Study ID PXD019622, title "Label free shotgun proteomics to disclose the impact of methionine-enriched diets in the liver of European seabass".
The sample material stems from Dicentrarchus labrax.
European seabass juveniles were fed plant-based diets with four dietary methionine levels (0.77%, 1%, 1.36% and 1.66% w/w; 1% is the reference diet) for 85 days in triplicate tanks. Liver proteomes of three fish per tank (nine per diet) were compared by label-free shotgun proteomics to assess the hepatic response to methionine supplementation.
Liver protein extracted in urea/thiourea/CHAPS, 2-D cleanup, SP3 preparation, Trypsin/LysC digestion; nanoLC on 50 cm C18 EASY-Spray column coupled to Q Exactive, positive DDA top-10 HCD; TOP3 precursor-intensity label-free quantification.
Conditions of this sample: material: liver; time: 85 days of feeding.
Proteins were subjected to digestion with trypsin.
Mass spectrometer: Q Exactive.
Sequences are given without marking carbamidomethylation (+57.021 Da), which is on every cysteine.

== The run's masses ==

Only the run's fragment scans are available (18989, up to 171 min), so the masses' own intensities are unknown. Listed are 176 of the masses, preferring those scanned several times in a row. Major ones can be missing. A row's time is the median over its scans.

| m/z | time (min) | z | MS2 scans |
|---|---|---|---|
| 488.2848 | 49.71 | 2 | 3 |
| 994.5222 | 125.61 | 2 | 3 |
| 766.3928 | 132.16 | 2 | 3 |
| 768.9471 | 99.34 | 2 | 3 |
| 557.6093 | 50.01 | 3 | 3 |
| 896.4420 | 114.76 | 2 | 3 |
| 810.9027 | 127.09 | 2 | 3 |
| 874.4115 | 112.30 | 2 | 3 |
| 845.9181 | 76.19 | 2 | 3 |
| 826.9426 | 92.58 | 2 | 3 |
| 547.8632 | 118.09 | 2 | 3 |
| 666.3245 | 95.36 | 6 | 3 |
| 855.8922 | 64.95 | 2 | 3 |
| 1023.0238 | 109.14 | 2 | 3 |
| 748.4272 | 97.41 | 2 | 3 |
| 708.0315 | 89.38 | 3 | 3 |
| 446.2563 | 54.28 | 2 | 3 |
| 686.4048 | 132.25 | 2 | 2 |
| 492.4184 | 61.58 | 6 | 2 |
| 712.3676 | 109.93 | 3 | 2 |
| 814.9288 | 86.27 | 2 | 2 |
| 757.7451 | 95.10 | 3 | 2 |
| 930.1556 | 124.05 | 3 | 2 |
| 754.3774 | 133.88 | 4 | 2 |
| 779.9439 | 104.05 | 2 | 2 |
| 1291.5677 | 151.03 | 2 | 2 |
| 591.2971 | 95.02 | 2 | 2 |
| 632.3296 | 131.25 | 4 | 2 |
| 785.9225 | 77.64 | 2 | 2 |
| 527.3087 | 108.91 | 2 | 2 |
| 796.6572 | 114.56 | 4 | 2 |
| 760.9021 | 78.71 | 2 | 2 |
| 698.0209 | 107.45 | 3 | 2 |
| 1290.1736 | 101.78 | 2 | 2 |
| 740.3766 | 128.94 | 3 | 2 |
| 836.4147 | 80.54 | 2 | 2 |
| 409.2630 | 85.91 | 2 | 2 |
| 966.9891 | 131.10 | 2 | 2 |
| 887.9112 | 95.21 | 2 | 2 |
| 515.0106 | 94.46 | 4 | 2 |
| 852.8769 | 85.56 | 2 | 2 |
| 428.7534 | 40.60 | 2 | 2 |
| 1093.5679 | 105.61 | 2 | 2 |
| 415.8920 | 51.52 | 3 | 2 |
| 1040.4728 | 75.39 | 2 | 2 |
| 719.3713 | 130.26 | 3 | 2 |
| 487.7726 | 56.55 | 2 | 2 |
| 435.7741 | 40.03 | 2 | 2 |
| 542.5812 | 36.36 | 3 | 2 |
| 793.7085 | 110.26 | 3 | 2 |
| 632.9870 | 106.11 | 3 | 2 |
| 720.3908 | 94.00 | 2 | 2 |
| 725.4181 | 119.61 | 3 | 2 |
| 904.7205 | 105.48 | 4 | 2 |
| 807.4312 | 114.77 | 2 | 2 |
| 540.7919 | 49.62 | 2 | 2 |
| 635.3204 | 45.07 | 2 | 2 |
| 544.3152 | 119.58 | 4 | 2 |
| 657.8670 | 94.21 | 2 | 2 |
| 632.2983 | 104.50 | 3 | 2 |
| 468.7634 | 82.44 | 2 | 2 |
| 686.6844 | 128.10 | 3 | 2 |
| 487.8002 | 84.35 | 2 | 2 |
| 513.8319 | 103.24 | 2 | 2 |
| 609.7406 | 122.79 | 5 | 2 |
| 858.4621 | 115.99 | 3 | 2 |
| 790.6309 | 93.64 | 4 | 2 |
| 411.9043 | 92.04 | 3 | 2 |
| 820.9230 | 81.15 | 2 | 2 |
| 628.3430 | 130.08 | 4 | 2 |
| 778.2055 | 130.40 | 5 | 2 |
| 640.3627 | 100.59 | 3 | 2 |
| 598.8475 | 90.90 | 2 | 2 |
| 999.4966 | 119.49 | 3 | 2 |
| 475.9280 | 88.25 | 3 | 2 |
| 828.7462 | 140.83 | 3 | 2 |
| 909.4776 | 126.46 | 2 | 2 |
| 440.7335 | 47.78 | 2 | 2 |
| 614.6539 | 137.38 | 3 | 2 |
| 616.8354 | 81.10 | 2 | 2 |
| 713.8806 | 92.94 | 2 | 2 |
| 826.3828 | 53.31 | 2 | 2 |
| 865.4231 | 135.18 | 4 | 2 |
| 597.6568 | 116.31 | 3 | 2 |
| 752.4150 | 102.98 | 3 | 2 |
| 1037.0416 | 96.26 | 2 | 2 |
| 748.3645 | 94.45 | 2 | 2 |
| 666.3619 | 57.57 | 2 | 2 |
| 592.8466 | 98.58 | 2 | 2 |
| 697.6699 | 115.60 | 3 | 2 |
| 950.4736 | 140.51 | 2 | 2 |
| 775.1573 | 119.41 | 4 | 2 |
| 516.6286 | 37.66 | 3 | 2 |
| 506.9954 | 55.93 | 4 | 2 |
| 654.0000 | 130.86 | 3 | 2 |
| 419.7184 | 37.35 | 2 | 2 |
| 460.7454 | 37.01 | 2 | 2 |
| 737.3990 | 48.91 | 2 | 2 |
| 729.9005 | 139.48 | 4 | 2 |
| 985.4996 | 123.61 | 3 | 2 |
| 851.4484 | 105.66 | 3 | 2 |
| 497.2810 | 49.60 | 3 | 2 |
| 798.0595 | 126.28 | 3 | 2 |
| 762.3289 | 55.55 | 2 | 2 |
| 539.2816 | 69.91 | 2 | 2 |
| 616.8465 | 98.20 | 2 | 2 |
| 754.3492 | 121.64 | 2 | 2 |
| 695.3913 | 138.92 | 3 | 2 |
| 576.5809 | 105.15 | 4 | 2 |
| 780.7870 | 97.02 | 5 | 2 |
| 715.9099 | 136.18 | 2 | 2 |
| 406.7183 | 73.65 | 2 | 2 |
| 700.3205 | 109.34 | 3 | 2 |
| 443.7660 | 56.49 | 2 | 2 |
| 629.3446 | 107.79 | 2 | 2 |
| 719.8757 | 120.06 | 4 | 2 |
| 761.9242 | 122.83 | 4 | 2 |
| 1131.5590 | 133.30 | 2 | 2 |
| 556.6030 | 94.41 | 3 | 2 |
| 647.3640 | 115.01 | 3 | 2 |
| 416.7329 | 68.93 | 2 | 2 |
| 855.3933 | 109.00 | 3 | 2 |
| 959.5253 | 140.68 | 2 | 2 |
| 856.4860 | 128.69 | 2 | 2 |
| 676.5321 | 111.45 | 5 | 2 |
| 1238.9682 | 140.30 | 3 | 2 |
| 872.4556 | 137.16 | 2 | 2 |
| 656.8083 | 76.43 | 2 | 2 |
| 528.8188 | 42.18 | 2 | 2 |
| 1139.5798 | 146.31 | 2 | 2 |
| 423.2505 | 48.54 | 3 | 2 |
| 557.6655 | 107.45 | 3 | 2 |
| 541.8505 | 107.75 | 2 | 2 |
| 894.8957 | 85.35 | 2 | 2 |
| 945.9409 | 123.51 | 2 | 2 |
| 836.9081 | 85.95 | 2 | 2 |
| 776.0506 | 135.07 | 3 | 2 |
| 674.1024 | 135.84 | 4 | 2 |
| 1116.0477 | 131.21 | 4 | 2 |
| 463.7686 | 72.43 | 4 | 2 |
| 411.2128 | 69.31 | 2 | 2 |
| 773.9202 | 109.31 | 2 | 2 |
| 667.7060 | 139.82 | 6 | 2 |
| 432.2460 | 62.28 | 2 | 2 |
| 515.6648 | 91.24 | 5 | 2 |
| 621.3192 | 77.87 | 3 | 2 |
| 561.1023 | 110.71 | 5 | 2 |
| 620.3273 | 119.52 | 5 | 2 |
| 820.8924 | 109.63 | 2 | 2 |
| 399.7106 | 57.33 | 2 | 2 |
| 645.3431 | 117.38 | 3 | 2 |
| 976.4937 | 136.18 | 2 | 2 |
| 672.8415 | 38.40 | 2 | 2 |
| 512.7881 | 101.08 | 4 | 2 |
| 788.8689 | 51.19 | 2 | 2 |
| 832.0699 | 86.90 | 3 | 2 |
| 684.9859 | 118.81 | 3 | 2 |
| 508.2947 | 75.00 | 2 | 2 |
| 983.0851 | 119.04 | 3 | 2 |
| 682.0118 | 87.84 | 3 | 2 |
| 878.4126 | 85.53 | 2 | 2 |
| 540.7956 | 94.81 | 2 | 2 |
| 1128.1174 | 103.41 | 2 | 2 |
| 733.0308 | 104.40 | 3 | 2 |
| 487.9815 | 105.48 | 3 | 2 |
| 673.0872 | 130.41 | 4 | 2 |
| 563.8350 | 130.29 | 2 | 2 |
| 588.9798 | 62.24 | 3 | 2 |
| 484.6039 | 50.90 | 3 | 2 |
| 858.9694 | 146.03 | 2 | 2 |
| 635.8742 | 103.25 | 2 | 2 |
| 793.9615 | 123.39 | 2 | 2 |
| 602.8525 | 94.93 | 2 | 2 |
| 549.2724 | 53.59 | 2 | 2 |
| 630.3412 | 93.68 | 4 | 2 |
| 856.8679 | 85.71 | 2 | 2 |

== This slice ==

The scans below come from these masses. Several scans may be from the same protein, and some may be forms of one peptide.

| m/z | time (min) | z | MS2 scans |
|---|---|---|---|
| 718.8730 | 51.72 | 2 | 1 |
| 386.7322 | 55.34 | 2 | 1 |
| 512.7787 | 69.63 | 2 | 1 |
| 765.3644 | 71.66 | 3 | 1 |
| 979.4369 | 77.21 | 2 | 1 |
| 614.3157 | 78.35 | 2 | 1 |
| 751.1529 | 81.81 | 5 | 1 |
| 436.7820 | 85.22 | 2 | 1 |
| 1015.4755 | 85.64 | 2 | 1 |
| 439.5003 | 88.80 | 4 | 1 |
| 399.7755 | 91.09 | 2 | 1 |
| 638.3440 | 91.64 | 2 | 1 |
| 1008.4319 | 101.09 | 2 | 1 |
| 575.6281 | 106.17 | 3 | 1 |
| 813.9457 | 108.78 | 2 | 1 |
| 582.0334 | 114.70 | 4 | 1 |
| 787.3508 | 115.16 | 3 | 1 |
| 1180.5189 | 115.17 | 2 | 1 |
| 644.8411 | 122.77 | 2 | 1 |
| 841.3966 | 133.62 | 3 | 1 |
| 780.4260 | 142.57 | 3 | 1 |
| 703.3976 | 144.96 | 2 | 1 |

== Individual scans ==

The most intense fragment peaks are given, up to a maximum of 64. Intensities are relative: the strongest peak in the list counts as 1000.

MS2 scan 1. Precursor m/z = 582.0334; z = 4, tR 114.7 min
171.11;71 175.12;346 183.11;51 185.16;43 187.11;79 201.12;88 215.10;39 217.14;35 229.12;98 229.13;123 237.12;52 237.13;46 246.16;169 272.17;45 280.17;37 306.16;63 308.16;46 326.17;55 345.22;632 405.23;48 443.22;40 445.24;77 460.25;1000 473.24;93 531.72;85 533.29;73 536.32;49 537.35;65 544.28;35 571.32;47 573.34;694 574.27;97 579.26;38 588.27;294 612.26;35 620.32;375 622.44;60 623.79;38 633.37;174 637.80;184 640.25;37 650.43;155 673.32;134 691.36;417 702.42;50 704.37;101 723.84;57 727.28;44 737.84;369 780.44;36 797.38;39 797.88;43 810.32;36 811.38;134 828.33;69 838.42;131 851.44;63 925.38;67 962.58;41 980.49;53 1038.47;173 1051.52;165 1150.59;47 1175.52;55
Fragment ions: 175.12 [y1 +R], 246.16 [y2 +A], 345.22 [y3 +V], 460.25 [y4 +D], 573.34 [y5 +L], 704.37 [y6 +M], 851.44 [y7 +F], 980.49 [y8 +E], 1051.52 [y9 +A], 1150.59 [y10 +V], 229.12 [b2 +LD], 640.25 [b5 +NCH], 727.28 [b6 +S], 828.33 [b7 +T], 925.38 [b8 +P], 1038.47 [b9 +L], 1175.52 [b10 +H], 588.27 [b10 2+], 637.80 [b11 2+ +V], 673.32 [b12 2+ +A], 737.84 [b13 2+ +E], 811.38 [b14 2+ +F], 229.13 [y2-NH3], 443.22 [y4-NH3], 810.32 [b7-H2O], 579.26 [b10-H2O 2+], 201.12 [a2], 612.26 [a5], 171.11 [int(VA)], 187.11 [int(DV-CO)], 215.10 [int(DV)], 237.13 [int(HV)]
Proposed peptides:
1. LDNCHSTPLHVAEFMLDVAR (99%)

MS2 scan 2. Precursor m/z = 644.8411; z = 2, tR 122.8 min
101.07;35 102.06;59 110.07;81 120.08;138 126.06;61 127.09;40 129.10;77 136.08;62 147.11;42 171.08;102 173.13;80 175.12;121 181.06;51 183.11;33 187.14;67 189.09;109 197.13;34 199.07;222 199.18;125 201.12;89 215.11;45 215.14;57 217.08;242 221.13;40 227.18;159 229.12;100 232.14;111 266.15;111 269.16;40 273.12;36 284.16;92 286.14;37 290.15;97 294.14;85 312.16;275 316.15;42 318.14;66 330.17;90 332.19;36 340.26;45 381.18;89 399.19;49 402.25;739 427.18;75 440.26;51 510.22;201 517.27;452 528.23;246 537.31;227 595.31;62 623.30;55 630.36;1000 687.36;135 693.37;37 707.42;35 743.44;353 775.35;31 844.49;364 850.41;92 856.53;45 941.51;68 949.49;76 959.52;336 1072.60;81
Fragment ions: 175.12 [y1 +R], 232.14 [y2 +G], 402.25 [y4 +GL], 517.27 [y5 +D], 630.36 [y6 +L], 743.44 [y7 +I], 844.49 [y8 +T], 959.52 [y9 +D], 1072.60 [y10 +L], 217.08 [b2 +ES], 330.17 [b3 +L], 215.11 [y2-NH3], 941.51 [y9-H2O], 199.07 [b2-H2O], 312.16 [b3-H2O], 427.18 [b4-H2O], 528.23 [b5-H2O], 102.06 [a1], 189.09 [a2], 173.13 [int(SL-CO)], 183.11 [int(SL-H2O)], 187.14 [int(TI-CO)], 197.13 [int(TI-H2O)], 199.18 [int(IL-CO)], 201.12 [int(SL)], 215.14 [int(TI)], 227.18 [int(IL)], 229.12 [int(LD)], 286.14 [int(LDG)], 316.15 [int(SLD)]
Proposed peptides:
1. ESLDTILDGLGR (99%)

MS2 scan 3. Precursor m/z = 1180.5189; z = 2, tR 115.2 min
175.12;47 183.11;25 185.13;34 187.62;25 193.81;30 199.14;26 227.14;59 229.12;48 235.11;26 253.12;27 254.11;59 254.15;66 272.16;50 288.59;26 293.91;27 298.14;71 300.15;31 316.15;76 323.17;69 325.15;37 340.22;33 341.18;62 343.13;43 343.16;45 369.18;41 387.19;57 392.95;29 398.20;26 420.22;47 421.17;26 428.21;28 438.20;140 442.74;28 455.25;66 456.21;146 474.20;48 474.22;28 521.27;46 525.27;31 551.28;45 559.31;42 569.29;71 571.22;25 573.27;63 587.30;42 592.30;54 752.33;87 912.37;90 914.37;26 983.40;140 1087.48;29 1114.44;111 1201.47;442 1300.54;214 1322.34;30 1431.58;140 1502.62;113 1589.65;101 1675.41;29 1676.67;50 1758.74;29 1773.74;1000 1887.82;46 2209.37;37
Fragment ions: 175.12 [y1 +R], 420.22 [y4 +GST], 521.27 [y5 +T], 592.30 [y6 +A], 752.33 [y7 +C], 912.37 [y8 +C], 983.40 [y9 +A], 1114.44 [y10 +M], 1201.47 [y11 +S], 1300.54 [y12 +V], 1431.58 [y13 +M], 1502.62 [y14 +A], 1589.65 [y15 +S], 1676.67 [y16 +S], 1773.74 [y17 +P], 272.16 [b3 +SAL], 387.19 [b4 +D], 474.22 [b5 +S], 587.30 [b6 +L], 254.15 [b3-H2O], 369.18 [b4-H2O], 456.21 [b5-H2O], 569.29 [b6-H2O], 559.31 [a6], 185.13 [int(AL)], 229.12 [int(LD)], 298.14 [int(LDS-H2O)], 300.15 [int(ALD)], 316.15 [int(LDS)], 343.16 [int(PSSA)], 474.20 [int(PSSAM)], 573.27 [int(PSSAMV)]
Proposed peptides:
1. SALDSLPSSAMVSMACCATGSTR (99%)

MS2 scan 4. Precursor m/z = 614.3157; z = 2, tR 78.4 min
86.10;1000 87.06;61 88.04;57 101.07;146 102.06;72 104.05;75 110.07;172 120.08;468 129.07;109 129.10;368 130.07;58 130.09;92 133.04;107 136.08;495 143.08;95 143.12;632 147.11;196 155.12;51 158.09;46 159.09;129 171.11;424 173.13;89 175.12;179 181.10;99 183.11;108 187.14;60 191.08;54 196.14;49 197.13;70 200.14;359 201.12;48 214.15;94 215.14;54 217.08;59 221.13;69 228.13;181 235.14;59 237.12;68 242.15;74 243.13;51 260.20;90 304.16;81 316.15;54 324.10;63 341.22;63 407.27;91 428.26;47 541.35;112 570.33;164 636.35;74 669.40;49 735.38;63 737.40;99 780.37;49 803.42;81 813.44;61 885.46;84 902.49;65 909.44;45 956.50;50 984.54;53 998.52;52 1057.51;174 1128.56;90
Fragment ions: 147.11 [y1 +K], 260.20 [y2 +L], 407.27 [y3 +F], 570.33 [y4 +Y], 669.40 [y5 +V], 885.46 [y7 +SE], 1057.51 [y9 +GD], 1128.56 [y10 +A], 171.11 [b2 +VA], 228.13 [b3 +G], 129.10 [y1-H2O], 130.09 [y1-NH3], 143.12 [a2], 200.14 [a3], 101.07 [int(AG-CO)], 129.07 [int(AG)], 217.08 [int(SE)], 316.15 [int(SEV)], 86.10 [immonium L/I], 88.04 [immonium D], 102.06 [immonium E], 120.08 [immonium F], 136.08 [immonium Y]
Proposed peptides:
1. VAGDSEVYFLK (99%)

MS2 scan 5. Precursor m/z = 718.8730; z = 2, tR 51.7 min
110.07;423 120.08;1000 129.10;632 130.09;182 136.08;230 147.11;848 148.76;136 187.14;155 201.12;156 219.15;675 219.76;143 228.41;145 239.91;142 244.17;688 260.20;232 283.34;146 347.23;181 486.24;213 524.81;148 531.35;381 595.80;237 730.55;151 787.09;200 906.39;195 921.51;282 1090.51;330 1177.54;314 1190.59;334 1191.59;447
Fragment ions: 147.11 [y1 +K], 260.20 [y2 +L], 347.23 [y3 +S], 531.35 [y5 +AL], 1190.59 [y11], 595.80 [y11 2+], 906.39 [b8], 1090.51 [b10 +AL], 1177.54 [b11 +S], 129.10 [y1-H2O], 130.09 [y1-NH3], 219.15 [a2], 201.12 [int(LS)], 120.08 [immonium F], 1191.59 [y11 M+1]
Proposed peptides:
1. FVGESDRDALSLK (90%)

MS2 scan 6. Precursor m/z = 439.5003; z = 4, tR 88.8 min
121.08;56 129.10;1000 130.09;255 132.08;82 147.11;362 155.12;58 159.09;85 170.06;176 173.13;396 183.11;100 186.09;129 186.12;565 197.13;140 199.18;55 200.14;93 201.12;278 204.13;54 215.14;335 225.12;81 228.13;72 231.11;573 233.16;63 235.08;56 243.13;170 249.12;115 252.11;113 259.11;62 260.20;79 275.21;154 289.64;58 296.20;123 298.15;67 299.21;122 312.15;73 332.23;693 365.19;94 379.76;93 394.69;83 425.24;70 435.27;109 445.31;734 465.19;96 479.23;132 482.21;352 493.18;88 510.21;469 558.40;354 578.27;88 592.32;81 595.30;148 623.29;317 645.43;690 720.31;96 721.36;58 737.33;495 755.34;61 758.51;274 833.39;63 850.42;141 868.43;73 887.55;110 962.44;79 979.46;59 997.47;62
Fragment ions: 147.11 [y1 +K], 275.21 [y2 +K], 332.23 [y3 +G], 445.31 [y4 +L], 558.40 [y5 +L], 645.43 [y6 +S], 758.51 [y7 +L], 379.76 [y7 2+], 887.55 [y8 +E], 755.34 [b6], 868.43 [b7 +L], 997.47 [b8 +E], 129.10 [y1-H2O], 130.09 [y1-NH3], 435.27 [y8-H2O 2+], 259.11 [b2-H2O], 510.21 [b4-H2O], 623.29 [b5-H2O], 737.33 [b6-H2O], 850.42 [b7-H2O], 979.46 [b8-H2O], 249.12 [a2], 173.13 [int(LS-CO)], 183.11 [int(LS-H2O)], 186.12 [int(GK)], 200.14 [int(IN-CO)], 201.12 [int(LS)], 215.14 [int(LE-CO)], 225.12 [int(LE-H2O)], 228.13 [int(IN)], 243.13 [int(LE)], 252.11 [int(NH)], 299.21 [int(LGK)], 365.19 [int(NHI)], 479.23 [int(NHIN)]
Proposed peptides:
1. EFNHINLELSLLGKK (99%)

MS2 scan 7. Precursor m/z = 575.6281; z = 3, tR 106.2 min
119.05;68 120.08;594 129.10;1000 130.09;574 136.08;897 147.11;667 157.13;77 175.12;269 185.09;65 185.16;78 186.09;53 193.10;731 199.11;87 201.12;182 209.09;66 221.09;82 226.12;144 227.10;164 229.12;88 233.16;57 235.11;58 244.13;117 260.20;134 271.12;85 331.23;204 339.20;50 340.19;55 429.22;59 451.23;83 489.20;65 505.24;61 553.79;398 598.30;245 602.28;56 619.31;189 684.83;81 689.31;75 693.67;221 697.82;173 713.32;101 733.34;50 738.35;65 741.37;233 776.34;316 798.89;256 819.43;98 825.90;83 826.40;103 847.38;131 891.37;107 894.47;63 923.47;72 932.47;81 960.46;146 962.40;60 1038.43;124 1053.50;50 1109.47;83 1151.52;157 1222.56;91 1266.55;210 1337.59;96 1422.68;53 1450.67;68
Fragment ions: 147.11 [y1 +K], 260.20 [y2 +L], 331.23 [y3 +A], 819.43 [y7], 553.79 [y9 2+ +MR], 684.83 [y11 2+ +FD], 741.37 [y12 2+ +L], 798.89 [y13 2+ +D], 244.13 [b2 +KD], 619.31 [b5 +LFD], 697.82 [b11 2+], 733.34 [b12 2+ +A], 129.10 [y1-H2O], 130.09 [y1-NH3], 226.12 [b2-H2O], 227.10 [b2-NH3], 339.20 [b3-H2O], 340.19 [b3-NH3], 602.28 [b5-NH3], 689.31 [b11-NH3 2+], 489.20 [int(PFED)], 120.08 [immonium F]
Proposed peptides:
1. KDLFDMRPFEDALK (99%)

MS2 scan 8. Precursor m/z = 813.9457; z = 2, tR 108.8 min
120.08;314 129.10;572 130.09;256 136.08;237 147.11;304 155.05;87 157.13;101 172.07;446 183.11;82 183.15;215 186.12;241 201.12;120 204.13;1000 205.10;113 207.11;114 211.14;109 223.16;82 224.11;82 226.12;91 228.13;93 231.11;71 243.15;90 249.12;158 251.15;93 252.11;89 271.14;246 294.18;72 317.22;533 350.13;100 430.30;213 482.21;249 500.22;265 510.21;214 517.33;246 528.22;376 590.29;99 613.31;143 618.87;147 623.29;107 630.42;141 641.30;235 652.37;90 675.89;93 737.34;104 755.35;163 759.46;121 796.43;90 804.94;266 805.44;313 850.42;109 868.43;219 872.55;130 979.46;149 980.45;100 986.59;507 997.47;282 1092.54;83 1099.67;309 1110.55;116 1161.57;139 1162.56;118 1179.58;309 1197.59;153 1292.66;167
Against scan 6, this peptide measures about 128.10 Da lighter. The peaks in common include scan 6's b6, b7, b8 and y1. Moved by the same mass: that scan's y3 to 204.13 (y2 here), y4 to 317.22 (y3 here), y5 to 430.30 (y4 here), y6 to 517.33 (y5 here), y7 to 630.42 (y6 here).
Fragment ions: 147.11 [y1 +K], 204.13 [y2 +G], 317.22 [y3 +L], 430.30 [y4 +L], 517.33 [y5 +S], 630.42 [y6 +L], 759.46 [y7 +E], 872.55 [y8 +L], 986.59 [y9 +N], 1099.67 [y10 +I], 618.87 [y11 2+ +H], 675.89 [y12 2+ +N], 528.22 [b4], 641.30 [b5 +I], 755.35 [b6 +N], 868.43 [b7 +L], 997.47 [b8 +E], 1110.55 [b9 +L], 1197.59 [b10 +S], 129.10 [y1-H2O], 130.09 [y1-NH3], 186.12 [y2-H2O], 510.21 [b4-H2O], 623.29 [b5-H2O], 737.34 [b6-H2O], 850.42 [b7-H2O], 979.46 [b8-H2O], 980.45 [b8-NH3], 1092.54 [b9-H2O], 1179.58 [b10-H2O], 590.29 [b10-H2O 2+], 1292.66 [b11-H2O], 249.12 [a2], 500.22 [a4], 613.31 [a5], 804.94 [parent-H2O 2+], 183.11 [int(LS-H2O)], 201.12 [int(LS)], 223.16 [int(HI-CO)], 224.11 [int(NH-CO)], 228.13 [int(IN)], 251.15 [int(HI)], 252.11 [int(NH)], 120.08 [immonium F], 805.44 [parent-H2O 2+ M+1]
Proposed peptides:
1. EFNHINLELSLLGK (99%)

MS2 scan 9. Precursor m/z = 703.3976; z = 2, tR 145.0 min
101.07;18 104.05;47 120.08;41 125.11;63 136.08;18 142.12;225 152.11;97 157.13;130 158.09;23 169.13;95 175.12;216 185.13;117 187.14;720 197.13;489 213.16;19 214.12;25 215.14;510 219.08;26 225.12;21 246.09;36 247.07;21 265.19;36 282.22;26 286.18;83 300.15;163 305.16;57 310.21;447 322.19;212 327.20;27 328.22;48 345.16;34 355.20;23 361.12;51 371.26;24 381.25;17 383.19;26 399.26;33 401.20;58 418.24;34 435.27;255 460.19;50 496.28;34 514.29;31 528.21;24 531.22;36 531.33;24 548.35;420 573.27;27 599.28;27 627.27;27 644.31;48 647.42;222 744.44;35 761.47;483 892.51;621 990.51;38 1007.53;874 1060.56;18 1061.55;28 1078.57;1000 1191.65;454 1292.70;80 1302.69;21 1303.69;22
Fragment ions: 175.12 [y1 +R], 322.19 [y2 +F], 435.27 [y3 +L], 548.35 [y4 +L], 647.42 [y5 +V], 761.47 [y6 +N], 892.51 [y7 +M], 1007.53 [y8 +D], 1078.57 [y9 +A], 1191.65 [y10 +L], 1292.70 [y11 +T], 215.14 [b2 +LT], 328.22 [b3 +L], 399.26 [b4 +A], 514.29 [b5 +D], 158.09 [y1-NH3], 305.16 [y2-NH3], 418.24 [y3-NH3], 531.33 [y4-NH3], 744.44 [y6-NH3], 990.51 [y8-NH3], 1060.56 [y9-H2O], 1061.55 [y9-NH3], 197.13 [b2-H2O], 310.21 [b3-H2O], 381.25 [b4-H2O], 496.28 [b5-H2O], 187.14 [a2], 371.26 [a4], 157.13 [int(LA-CO)], 185.13 [int(LA)], 213.16 [int(VL)], 214.12 [int(NV)], 219.08 [int(DM-CO)], 246.09 [int(MN)], 247.07 [int(DM)], 286.18 [int(TLA)], 300.15 [int(LAD)], 327.20 [int(NVL)], 345.16 [int(MNV)], 361.12 [int(DMN)], 401.20 [int(TLAD)], 460.19 [int(DMNV)], 104.05 [immonium M], 120.08 [immonium F]
Proposed peptides:
1. LTLADMNVLLFR (99%)

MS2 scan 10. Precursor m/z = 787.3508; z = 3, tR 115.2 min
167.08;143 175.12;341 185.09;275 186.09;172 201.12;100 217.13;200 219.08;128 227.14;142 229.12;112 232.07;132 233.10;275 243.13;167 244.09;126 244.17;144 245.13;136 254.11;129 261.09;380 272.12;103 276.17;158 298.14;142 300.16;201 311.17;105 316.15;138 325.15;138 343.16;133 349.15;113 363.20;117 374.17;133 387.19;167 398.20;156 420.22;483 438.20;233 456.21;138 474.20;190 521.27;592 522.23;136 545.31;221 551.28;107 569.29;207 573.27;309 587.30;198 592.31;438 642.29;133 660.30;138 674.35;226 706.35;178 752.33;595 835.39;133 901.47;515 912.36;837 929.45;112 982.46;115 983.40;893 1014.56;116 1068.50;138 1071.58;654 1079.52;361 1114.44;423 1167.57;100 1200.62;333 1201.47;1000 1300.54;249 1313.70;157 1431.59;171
The same neutral mass as scan 3, at another charge and at about the same time. The peaks in common include that scan's y6, y7, y8, y9, y10, y11, y12 and y13.
Fragment ions: 175.12 [y1 +R], 276.17 [y2 +T], 363.20 [y3 +S], 420.22 [y4 +G], 521.27 [y5 +T], 592.31 [y6 +A], 752.33 [y7 +C], 912.36 [y8 +C], 983.40 [y9 +A], 1114.44 [y10 +M], 1201.47 [y11 +S], 1300.54 [y12 +V], 1431.59 [y13 +M], 387.19 [b4], 587.30 [b6 +SL], 929.45 [b10], 456.21 [b5-H2O], 569.29 [b6-H2O], 244.17 [a3], 167.08 [int(PS-H2O)], 185.09 [int(PS)], 201.12 [int(SL)], 219.08 [int(SM)], 229.12 [int(LD)], 232.07 [int(AC)], 254.11 [int(PSS-H2O)], 272.12 [int(PSS)], 298.14 [int(LDS-H2O)], 300.16 [int(ALD)], 316.15 [int(LDS)], 343.16 [int(PSSA)], 573.27 [int(PSSAMV)]
Proposed peptides:
1. SALDSLPSSAMVSMACCATGSTR (99%)
Probable second peptide in the scan: ANYIEADKYVLPFELACQSK (3+), giving 186.09 [b2], 349.15 [b3], 522.23 [y4], 706.35 [y6], 835.39 [y7], 982.46 [y8], 1068.50 [b9], 1079.52 [y9], 1167.57 [b10]

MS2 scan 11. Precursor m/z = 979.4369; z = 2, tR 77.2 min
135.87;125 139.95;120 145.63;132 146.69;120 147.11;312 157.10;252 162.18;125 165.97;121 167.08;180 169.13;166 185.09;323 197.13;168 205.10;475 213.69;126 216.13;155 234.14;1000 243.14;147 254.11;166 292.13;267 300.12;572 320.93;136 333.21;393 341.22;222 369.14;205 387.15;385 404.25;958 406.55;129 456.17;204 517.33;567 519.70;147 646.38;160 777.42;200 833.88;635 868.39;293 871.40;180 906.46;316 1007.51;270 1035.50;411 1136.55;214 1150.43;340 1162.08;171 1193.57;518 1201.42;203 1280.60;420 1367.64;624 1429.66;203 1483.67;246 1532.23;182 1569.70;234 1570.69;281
Fragment ions: 147.11 [y1 +K], 234.14 [y2 +S], 333.21 [y3 +V], 404.25 [y4 +A], 517.33 [y5 +I], 646.38 [y6 +E], 777.42 [y7 +M], 906.46 [y8 +E], 1035.50 [y9 +E], 1136.55 [y10 +T], 1193.57 [y11 +G], 1280.60 [y12 +S], 1367.64 [y13 +S], 1569.70 [y15 +SD], 833.88 [y16 2+ +P], 205.10 [b2 +FG], 292.13 [b3 +S], 216.13 [y2-H2O], 868.39 [y17-H2O 2+], 157.10 [int(SP-CO)], 167.08 [int(SP-H2O)], 185.09 [int(SP)], 243.14 [int(EI)], 300.12 [int(PSD)], 387.15 [int(SPSD)], 1570.69 [y15 M+1]
Proposed peptides:
1. FGSPSDSSGTEEMEIAVSK (99%)

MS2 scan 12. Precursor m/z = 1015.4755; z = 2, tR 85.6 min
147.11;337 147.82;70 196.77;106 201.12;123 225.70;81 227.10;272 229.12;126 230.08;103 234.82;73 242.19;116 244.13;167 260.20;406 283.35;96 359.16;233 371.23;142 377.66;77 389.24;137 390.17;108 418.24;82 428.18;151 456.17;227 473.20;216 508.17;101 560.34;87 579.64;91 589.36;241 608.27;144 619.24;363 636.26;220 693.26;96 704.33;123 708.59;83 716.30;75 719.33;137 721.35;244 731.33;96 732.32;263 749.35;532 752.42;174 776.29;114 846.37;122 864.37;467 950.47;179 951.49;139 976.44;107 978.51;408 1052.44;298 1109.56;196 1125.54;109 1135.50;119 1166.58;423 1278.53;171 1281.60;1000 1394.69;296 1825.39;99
Fragment ions: 147.11 [y1 +K], 260.20 [y2 +I], 389.24 [y3 +E], 589.36 [y5 +TV], 752.42 [y6 +Y], 978.51 [y8 +PE], 1109.56 [y9 +M], 1166.58 [y10 +G], 1281.60 [y11 +N(deam)], 1394.69 [y12 +I], 244.13 [b2 +KD], 359.16 [b3 +D], 473.20 [b4 +N], 636.26 [b5 +Y], 749.35 [b6 +I], 864.37 [b7 +N(deam)], 1052.44 [b9 +GM], 1278.53 [b11 +PE], 242.19 [y2-H2O], 371.23 [y3-H2O], 227.10 [b2-NH3], 456.17 [b4-NH3], 619.24 [b5-NH3], 731.33 [b6-H2O], 732.32 [b6-NH3], 846.37 [b7-H2O], 608.27 [a5], 721.35 [a6], 201.12 [int(TV)], 229.12 [int(IN(deam))], 230.08 [int(DN)], 390.17 [int(PEY)], 508.17 [int(DDNY)], 719.33 [int(PEYTVE)]
Proposed peptides:
1. KDDNYIN(deam)GMPEYTVEIK (99%)

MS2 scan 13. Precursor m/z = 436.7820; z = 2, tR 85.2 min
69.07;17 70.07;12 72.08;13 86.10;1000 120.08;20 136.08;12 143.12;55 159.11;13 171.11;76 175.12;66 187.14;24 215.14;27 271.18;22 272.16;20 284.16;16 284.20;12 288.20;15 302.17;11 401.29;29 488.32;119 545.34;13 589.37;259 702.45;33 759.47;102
Fragment ions: 175.12 [y1 +R], 288.20 [y2 +I], 401.29 [y3 +L], 488.32 [y4 +S], 589.37 [y5 +T], 702.45 [y6 +I], 759.47 [y7 +G], 171.11 [b2 +LG], 284.20 [b3 +I], 271.18 [y2-NH3], 143.12 [a2], 187.14 [int(IT-CO)], 215.14 [int(IT)], 272.16 [int(GIT)], 284.16 [int(ITS-H2O)], 302.17 [int(ITS)], 86.10 [immonium L/I]
Proposed peptides:
1. LGITSLIR (99%)

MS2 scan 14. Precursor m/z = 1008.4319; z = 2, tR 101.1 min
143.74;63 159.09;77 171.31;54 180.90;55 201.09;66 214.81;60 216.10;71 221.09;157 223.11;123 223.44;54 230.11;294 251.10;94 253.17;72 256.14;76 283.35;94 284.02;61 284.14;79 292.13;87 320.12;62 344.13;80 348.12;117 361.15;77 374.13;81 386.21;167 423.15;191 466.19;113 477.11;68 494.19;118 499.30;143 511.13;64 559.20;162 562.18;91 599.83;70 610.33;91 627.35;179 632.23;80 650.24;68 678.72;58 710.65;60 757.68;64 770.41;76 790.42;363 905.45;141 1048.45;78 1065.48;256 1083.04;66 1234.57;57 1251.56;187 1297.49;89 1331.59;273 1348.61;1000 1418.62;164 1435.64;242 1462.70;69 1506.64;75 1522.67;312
Fragment ions: 230.11 [y2 +PN], 386.21 [y3 +R], 499.30 [y4 +L], 627.35 [y5 +Q], 790.42 [y6 +Y], 905.45 [y7 +D], 1065.48 [y8 +C], 1251.56 [y9 +W], 1348.61 [y10 +P], 1435.64 [y11 +S], 1522.67 [y12 +S], 423.15 [b4], 494.19 [b5 +A], 610.33 [y5-NH3], 1048.45 [y8-NH3], 1331.59 [y10-NH3], 1418.62 [y11-NH3], 348.12 [b3-H2O], 650.24 [b7-H2O], 466.19 [a5], 216.10 [int(GAS)], 221.09 [int(YG)], 223.11 [int(SY-CO)], 251.10 [int(SY)], 256.14 [int(PW-CO)], 284.14 [int(PW)], 292.13 [int(YQ)], 559.20 [int(PWCD)], 159.09 [immonium W]
Proposed peptides:
1. DSYGASSPWCDYQLRPN (99%)

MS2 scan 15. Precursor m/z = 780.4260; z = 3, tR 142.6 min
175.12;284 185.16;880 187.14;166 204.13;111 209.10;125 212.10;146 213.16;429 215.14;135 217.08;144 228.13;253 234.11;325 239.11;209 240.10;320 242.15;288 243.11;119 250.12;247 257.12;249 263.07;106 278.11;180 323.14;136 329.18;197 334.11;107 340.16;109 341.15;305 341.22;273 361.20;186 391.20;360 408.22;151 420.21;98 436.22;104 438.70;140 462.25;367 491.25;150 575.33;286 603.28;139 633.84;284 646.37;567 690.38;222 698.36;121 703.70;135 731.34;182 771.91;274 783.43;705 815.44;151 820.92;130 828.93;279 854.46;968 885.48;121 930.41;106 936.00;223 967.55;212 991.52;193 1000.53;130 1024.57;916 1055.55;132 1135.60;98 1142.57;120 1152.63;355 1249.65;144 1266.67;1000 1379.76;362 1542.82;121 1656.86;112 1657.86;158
Fragment ions: 175.12 [y1 +R], 361.20 [y2 +W], 462.25 [y3 +T], 575.33 [y4 +L], 646.37 [y5 +A], 783.43 [y6 +H], 854.46 [y7 +A], 967.55 [y8 +I], 1024.57 [y9 +G], 1152.63 [y10 +Q], 1266.67 [y11 +N], 633.84 [y11 2+], 1379.76 [y12 +I], 690.38 [y12 2+], 1542.82 [y13 +Y], 771.91 [y13 2+], 1656.86 [y14 +N], 828.93 [y14 2+], 885.48 [y15 2+ +L], 936.00 [y16 2+ +T], 213.16 [b2 +VL], 341.22 [b3 +Q], 1135.60 [y10-NH3], 1249.65 [y11-NH3], 991.52 [y17-NH3 2+], 1055.55 [y18-NH3 2+], 185.16 [a2], 187.14 [int(TL-CO)], 209.10 [int(AH)], 215.14 [int(TL)], 228.13 [int(LN)], 242.15 [int(LQ)], 243.11 [int(NQ)], 250.12 [int(NY-CO)], 257.12 [int(QQ)], 278.11 [int(NY)], 329.18 [int(TLN)], 391.20 [int(LNY)], 1657.86 [y14 M+1]
Proposed peptides:
1. VLQQTLNYINQGIAHALTWR (99%)

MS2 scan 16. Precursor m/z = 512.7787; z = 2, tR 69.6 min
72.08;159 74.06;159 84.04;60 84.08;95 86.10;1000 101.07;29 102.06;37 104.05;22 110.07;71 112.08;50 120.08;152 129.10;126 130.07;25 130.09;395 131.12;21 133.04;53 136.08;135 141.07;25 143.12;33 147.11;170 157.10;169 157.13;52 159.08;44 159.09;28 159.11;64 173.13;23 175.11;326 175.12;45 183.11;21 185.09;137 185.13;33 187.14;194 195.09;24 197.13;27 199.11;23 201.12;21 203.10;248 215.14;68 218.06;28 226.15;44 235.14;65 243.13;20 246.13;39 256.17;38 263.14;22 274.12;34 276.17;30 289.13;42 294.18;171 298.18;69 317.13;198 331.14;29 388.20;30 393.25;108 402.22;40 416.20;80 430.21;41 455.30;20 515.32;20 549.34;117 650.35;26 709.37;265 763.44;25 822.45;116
Fragment ions: 147.11 [y1 +K], 294.18 [y2 +F], 393.25 [y3 +V], 549.34 [y5 +GV], 709.37 [y6 +C], 822.45 [y7 +I], 203.10 [b2 +TT], 129.10 [y1-H2O], 130.09 [y1-NH3], 276.17 [y2-H2O], 185.09 [b2-H2O], 298.18 [b3-H2O], 74.06 [a1], 175.11 [a2], 157.10 [int(GV)], 187.14 [int(TI-CO)], 197.13 [int(TI-H2O)], 215.14 [int(TI)], 218.06 [int(CG)], 246.13 [int(IC-CO)], 256.17 [int(GVV)], 274.12 [int(IC)], 317.13 [int(CGV)], 331.14 [int(ICG)], 416.20 [int(CGVV)], 430.21 [int(ICGV)], 72.08 [immonium V], 84.08 [immonium K-NH3], 86.10 [immonium L/I], 120.08 [immonium F], 133.04 [immonium C(cam)]
Proposed peptides:
1. TTICGVVFK (99%)

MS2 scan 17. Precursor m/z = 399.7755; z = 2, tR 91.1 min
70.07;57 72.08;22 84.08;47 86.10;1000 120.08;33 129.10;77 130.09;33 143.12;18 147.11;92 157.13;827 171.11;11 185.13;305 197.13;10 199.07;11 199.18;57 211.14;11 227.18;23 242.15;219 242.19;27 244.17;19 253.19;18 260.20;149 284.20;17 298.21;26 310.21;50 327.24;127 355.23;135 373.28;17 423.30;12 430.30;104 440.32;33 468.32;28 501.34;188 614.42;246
Fragment ions: 147.11 [y1 +K], 260.20 [y2 +L], 373.28 [y3 +L], 430.30 [y4 +G], 501.34 [y5 +A], 614.42 [y6 +L], 185.13 [b2 +AL], 298.21 [b3 +L], 129.10 [y1-H2O], 130.09 [y1-NH3], 242.19 [y2-H2O], 157.13 [a2], 143.12 [int(GL-CO)], 171.11 [int(GL)], 199.18 [int(LL-CO)], 227.18 [int(LL)], 242.15 [int(LAG)], 284.20 [int(GLL)], 355.23 [int(LLAG)], 84.08 [immonium K-NH3], 86.10 [immonium L/I]
Proposed peptides:
1. ALLAGLLK (99%)

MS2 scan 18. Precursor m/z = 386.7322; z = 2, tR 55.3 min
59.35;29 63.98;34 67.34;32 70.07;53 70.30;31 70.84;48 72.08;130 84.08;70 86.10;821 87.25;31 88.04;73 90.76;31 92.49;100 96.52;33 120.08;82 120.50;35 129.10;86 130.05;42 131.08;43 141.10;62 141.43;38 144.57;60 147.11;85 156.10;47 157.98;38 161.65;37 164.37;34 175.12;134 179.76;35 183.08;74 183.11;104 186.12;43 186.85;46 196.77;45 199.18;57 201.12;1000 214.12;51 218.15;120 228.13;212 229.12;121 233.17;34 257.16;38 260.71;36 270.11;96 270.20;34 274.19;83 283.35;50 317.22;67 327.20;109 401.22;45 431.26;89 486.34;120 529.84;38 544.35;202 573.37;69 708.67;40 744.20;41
Fragment ions: 147.11 [y1 +K], 218.15 [y2 +A], 317.22 [y3 +V], 431.26 [y4 +N], 544.35 [y5 +L], 229.12 [b2 +DL], 129.10 [y1-H2O], 88.04 [a1], 201.12 [a2], 186.12 [int(NV-CO)], 214.12 [int(NV)], 228.13 [int(LN)], 327.20 [int(LNV)], 72.08 [immonium V], 84.08 [immonium K-NH3], 86.10 [immonium L/I]
Proposed peptides:
1. DLLNVAK (80%)
2. something else (20%)

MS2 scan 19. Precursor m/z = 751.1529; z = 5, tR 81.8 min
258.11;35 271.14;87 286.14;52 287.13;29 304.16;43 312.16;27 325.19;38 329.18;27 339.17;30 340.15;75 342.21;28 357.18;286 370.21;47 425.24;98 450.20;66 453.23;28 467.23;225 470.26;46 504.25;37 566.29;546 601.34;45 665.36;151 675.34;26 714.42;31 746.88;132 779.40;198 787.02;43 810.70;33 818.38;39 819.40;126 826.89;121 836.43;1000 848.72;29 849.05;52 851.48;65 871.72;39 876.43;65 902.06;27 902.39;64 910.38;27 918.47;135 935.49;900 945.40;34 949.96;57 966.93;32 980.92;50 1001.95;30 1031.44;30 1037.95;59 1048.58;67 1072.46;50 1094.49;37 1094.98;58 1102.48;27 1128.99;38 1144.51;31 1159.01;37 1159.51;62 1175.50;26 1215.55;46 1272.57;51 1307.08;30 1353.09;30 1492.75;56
Fragment ions: 304.16 [y2 +ER], 467.23 [y3 +Y], 566.29 [y4 +V], 665.36 [y5 +V], 779.40 [y6 +N], 836.43 [y7 +G], 935.49 [y8 +V], 1048.58 [y9 +I], 357.18 [b3 +LNE], 470.26 [b4 +L], 1144.51 [b18 2+], 787.02 [b19 3+ +A], 1215.55 [b20 2+ +A], 810.70 [b20 3+], 1272.57 [b21 2+ +N], 848.72 [b21 3+], 902.06 [b22 3+ +C], 287.13 [y2-NH3], 450.20 [y3-NH3], 819.40 [y7-NH3], 918.47 [y8-NH3], 339.17 [b3-H2O], 340.15 [b3-NH3], 453.23 [b4-NH3], 329.18 [a3], 258.11 [int(EQ)], 271.14 [int(QAA)], 370.21 [int(VGNV)], 849.05 [b21 3+ M+1], 902.39 [b22 3+ M+1]
Proposed peptides:
1. LNELNDEQYHIMHQHQEQAANCIVGNVVYER (90%)

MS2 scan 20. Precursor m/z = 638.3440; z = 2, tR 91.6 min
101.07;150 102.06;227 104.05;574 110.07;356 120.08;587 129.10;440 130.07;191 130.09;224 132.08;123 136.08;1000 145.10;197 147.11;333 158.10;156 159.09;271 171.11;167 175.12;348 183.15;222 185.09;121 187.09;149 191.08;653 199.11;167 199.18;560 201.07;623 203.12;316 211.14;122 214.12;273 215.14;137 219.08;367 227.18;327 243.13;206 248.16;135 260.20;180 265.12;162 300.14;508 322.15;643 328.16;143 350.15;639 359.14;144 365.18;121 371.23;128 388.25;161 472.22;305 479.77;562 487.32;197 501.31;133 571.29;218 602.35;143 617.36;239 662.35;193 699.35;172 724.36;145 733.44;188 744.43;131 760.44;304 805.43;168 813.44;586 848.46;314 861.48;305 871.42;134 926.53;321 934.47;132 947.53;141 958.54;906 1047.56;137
Fragment ions: 147.11 [y1 +K], 260.20 [y2 +L], 388.25 [y3 +Q], 487.32 [y4 +V], 760.44 [y6 +CL], 861.48 [y7 +T], 958.54 [y8 +P], 479.77 [y8 2+], 219.08 [b2 +MS], 129.10 [y1-H2O], 130.09 [y1-NH3], 371.23 [y3-NH3], 201.07 [b2-H2O], 300.14 [b3-H2O], 359.14 [int(PTC)], 472.22 [int(PTCL)], 571.29 [int(PTCLV)], 699.35 [int(PTCLVQ)], 101.07 [immonium Q], 104.05 [immonium M]
Proposed peptides:
1. MSVPTCLVQLK (99%)

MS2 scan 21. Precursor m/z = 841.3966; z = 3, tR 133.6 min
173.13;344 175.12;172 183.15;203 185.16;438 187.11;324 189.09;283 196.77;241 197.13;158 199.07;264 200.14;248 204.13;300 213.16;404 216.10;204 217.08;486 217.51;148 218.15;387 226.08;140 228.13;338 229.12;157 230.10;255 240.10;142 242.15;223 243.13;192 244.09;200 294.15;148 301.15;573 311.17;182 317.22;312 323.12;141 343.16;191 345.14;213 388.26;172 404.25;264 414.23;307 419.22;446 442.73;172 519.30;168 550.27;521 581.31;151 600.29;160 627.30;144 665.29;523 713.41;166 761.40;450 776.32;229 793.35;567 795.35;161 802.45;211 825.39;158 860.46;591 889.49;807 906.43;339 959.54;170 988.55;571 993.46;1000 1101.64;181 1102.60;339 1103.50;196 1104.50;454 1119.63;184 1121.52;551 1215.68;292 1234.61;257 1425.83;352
Fragment ions: 419.22 [y4], 550.27 [y5 +M], 665.29 [y6 +D], 793.35 [y7 +Q], 906.43 [y8 +I], 993.46 [y9 +S], 1121.52 [y10 +Q], 1234.61 [y11 +I], 187.11 [b2 +SV], 301.15 [b3 +N], 414.23 [b4 +L], 776.32 [y7-NH3], 1104.50 [y10-NH3], 825.39 [b7-H2O], 343.16 [int(NLD)], 345.14 [int(SEQ)]
Proposed peptides:
1. SVNLDQWTSEQIQSIQDMGNTK (99%)

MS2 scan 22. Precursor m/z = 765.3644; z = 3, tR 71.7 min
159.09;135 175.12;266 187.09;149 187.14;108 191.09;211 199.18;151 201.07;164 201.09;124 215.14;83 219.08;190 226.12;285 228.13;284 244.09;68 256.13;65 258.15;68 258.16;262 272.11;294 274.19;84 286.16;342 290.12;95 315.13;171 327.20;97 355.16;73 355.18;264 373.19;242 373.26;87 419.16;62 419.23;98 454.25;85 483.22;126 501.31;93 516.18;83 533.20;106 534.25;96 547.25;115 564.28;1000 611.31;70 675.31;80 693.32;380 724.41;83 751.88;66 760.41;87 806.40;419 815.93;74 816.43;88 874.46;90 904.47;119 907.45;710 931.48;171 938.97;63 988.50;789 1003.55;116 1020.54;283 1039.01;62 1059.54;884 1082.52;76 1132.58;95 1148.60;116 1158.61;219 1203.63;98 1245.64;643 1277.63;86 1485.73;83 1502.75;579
Fragment ions: 175.12 [y1 +R], 564.28 [y4 +PYE], 693.32 [y5 +E], 806.40 [y6 +L], 907.45 [y7 +T], 1020.54 [y8 +L], 1148.60 [y9 +Q], 1277.63 [y10 +E], 1502.75 [y12 +PQ], 751.88 [y12 2+], 815.93 [y13 2+ +K], 219.08 [b2 +MS], 290.12 [b3 +A], 419.16 [b4 +E], 533.20 [b5 +N], 547.25 [y4-NH3], 675.31 [y5-H2O], 1485.73 [y12-NH3], 201.07 [b2-H2O], 272.11 [b3-H2O], 516.18 [b5-NH3], 191.09 [a2], 187.14 [int(LT-CO)], 201.09 [int(AE)], 215.14 [int(LT)], 226.12 [int(PQ)], 244.09 [int(EN)], 315.13 [int(AEN)], 355.16 [int(PQE)], 483.22 [int(PQEQ)], 816.43 [y13 2+ M+1]
Proposed peptides:
1. MSAENMKPQEQLTLEPYER (99%)

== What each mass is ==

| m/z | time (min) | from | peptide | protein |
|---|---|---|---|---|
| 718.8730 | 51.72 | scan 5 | FVGESDRDALSLK | hspa4b |
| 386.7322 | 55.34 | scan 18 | DLLNVAK (uncertain) | rRNA 2'-O-methyltransferase fibrillarin (A0A8P4K576), if the peptide is right |
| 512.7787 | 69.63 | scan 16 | TTICGVVFK | proteasome endopeptidase complex (A0A8C4EYI3) |
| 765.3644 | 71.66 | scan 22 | MSAENMKPQEQLTLEPYER | rRNA 2'-O-methyltransferase fibrillarin (A0A8P4K576) |
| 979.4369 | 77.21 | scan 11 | FGSPSDSSGTEEMEIAVSK | non-specific serine/threonine protein kinase (A0A8P4KN27) |
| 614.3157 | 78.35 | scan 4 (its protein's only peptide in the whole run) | VAGDSEVYFLK | Ubiquitin carboxyl-terminal hydrolase (A0A8P4KJI1) (rests on one peptide) |
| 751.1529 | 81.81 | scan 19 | LNELNDEQYHIMHQHQEQAANCIVGNVVYER | agla |
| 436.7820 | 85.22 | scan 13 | LGITSLIR | agla |
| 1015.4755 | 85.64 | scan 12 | KDDNYIN(deam)GMPEYTVEIK | agla |
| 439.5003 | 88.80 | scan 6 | EFNHINLELSLLGKK | rpl9 |
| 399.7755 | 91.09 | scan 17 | ALLAGLLK | non-specific serine/threonine protein kinase (A0A8P4KN27) |
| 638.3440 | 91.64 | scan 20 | MSVPTCLVQLK | commd9 |
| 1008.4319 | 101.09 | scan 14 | DSYGASSPWCDYQLRPN | agla |
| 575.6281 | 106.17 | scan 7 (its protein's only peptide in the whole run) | KDLFDMRPFEDALK | shc2 (rests on one peptide) |
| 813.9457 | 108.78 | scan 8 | EFNHINLELSLLGK | rpl9 |
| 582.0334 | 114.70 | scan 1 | LDNCHSTPLHVAEFMLDVAR | agla |
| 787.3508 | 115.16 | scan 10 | SALDSLPSSAMVSMACCATGSTR | agla |
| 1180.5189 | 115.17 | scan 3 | SALDSLPSSAMVSMACCATGSTR | agla |
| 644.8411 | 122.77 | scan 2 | ESLDTILDGLGR | commd9 |
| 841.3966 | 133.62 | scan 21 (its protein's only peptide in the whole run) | SVNLDQWTSEQIQSIQDMGNTK | Arf-GAP domain-containing protein (A0A8C4IIP8) (rests on one peptide) |
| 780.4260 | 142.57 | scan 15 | VLQQTLNYINQGIAHALTWR | ipo7 |
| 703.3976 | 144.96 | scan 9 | LTLADMNVLLFR | agla |

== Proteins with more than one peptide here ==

- Scans 1, 3, 9, 10, 12, 13, 14 and 19: 7 peptides of Glycogen debranching enzyme (agla, A0A8C4DB78). These scans cover residues 386-416, 533-552, 579-586, 644-666, 799-815, 907-918 and 1370-1386 of its 1538 residues.
- Scans 2 and 20: 2 peptides of COMM domain-containing protein (commd9, A0A8P4K4G7). These scans cover residues 140-150 and 171-182 of its 193 residues.
- Scans 6 and 8: 2 peptides of Large ribosomal subunit protein uL6 (rpl9, A0A8C4IW25). These scans cover residues 70-84 of its 225 residues.
- Scans 11 and 17: 2 peptides of non-specific serine/threonine protein kinase (A0A8P4KN27). These scans cover residues 180-198 and 435-442 of its 537 residues.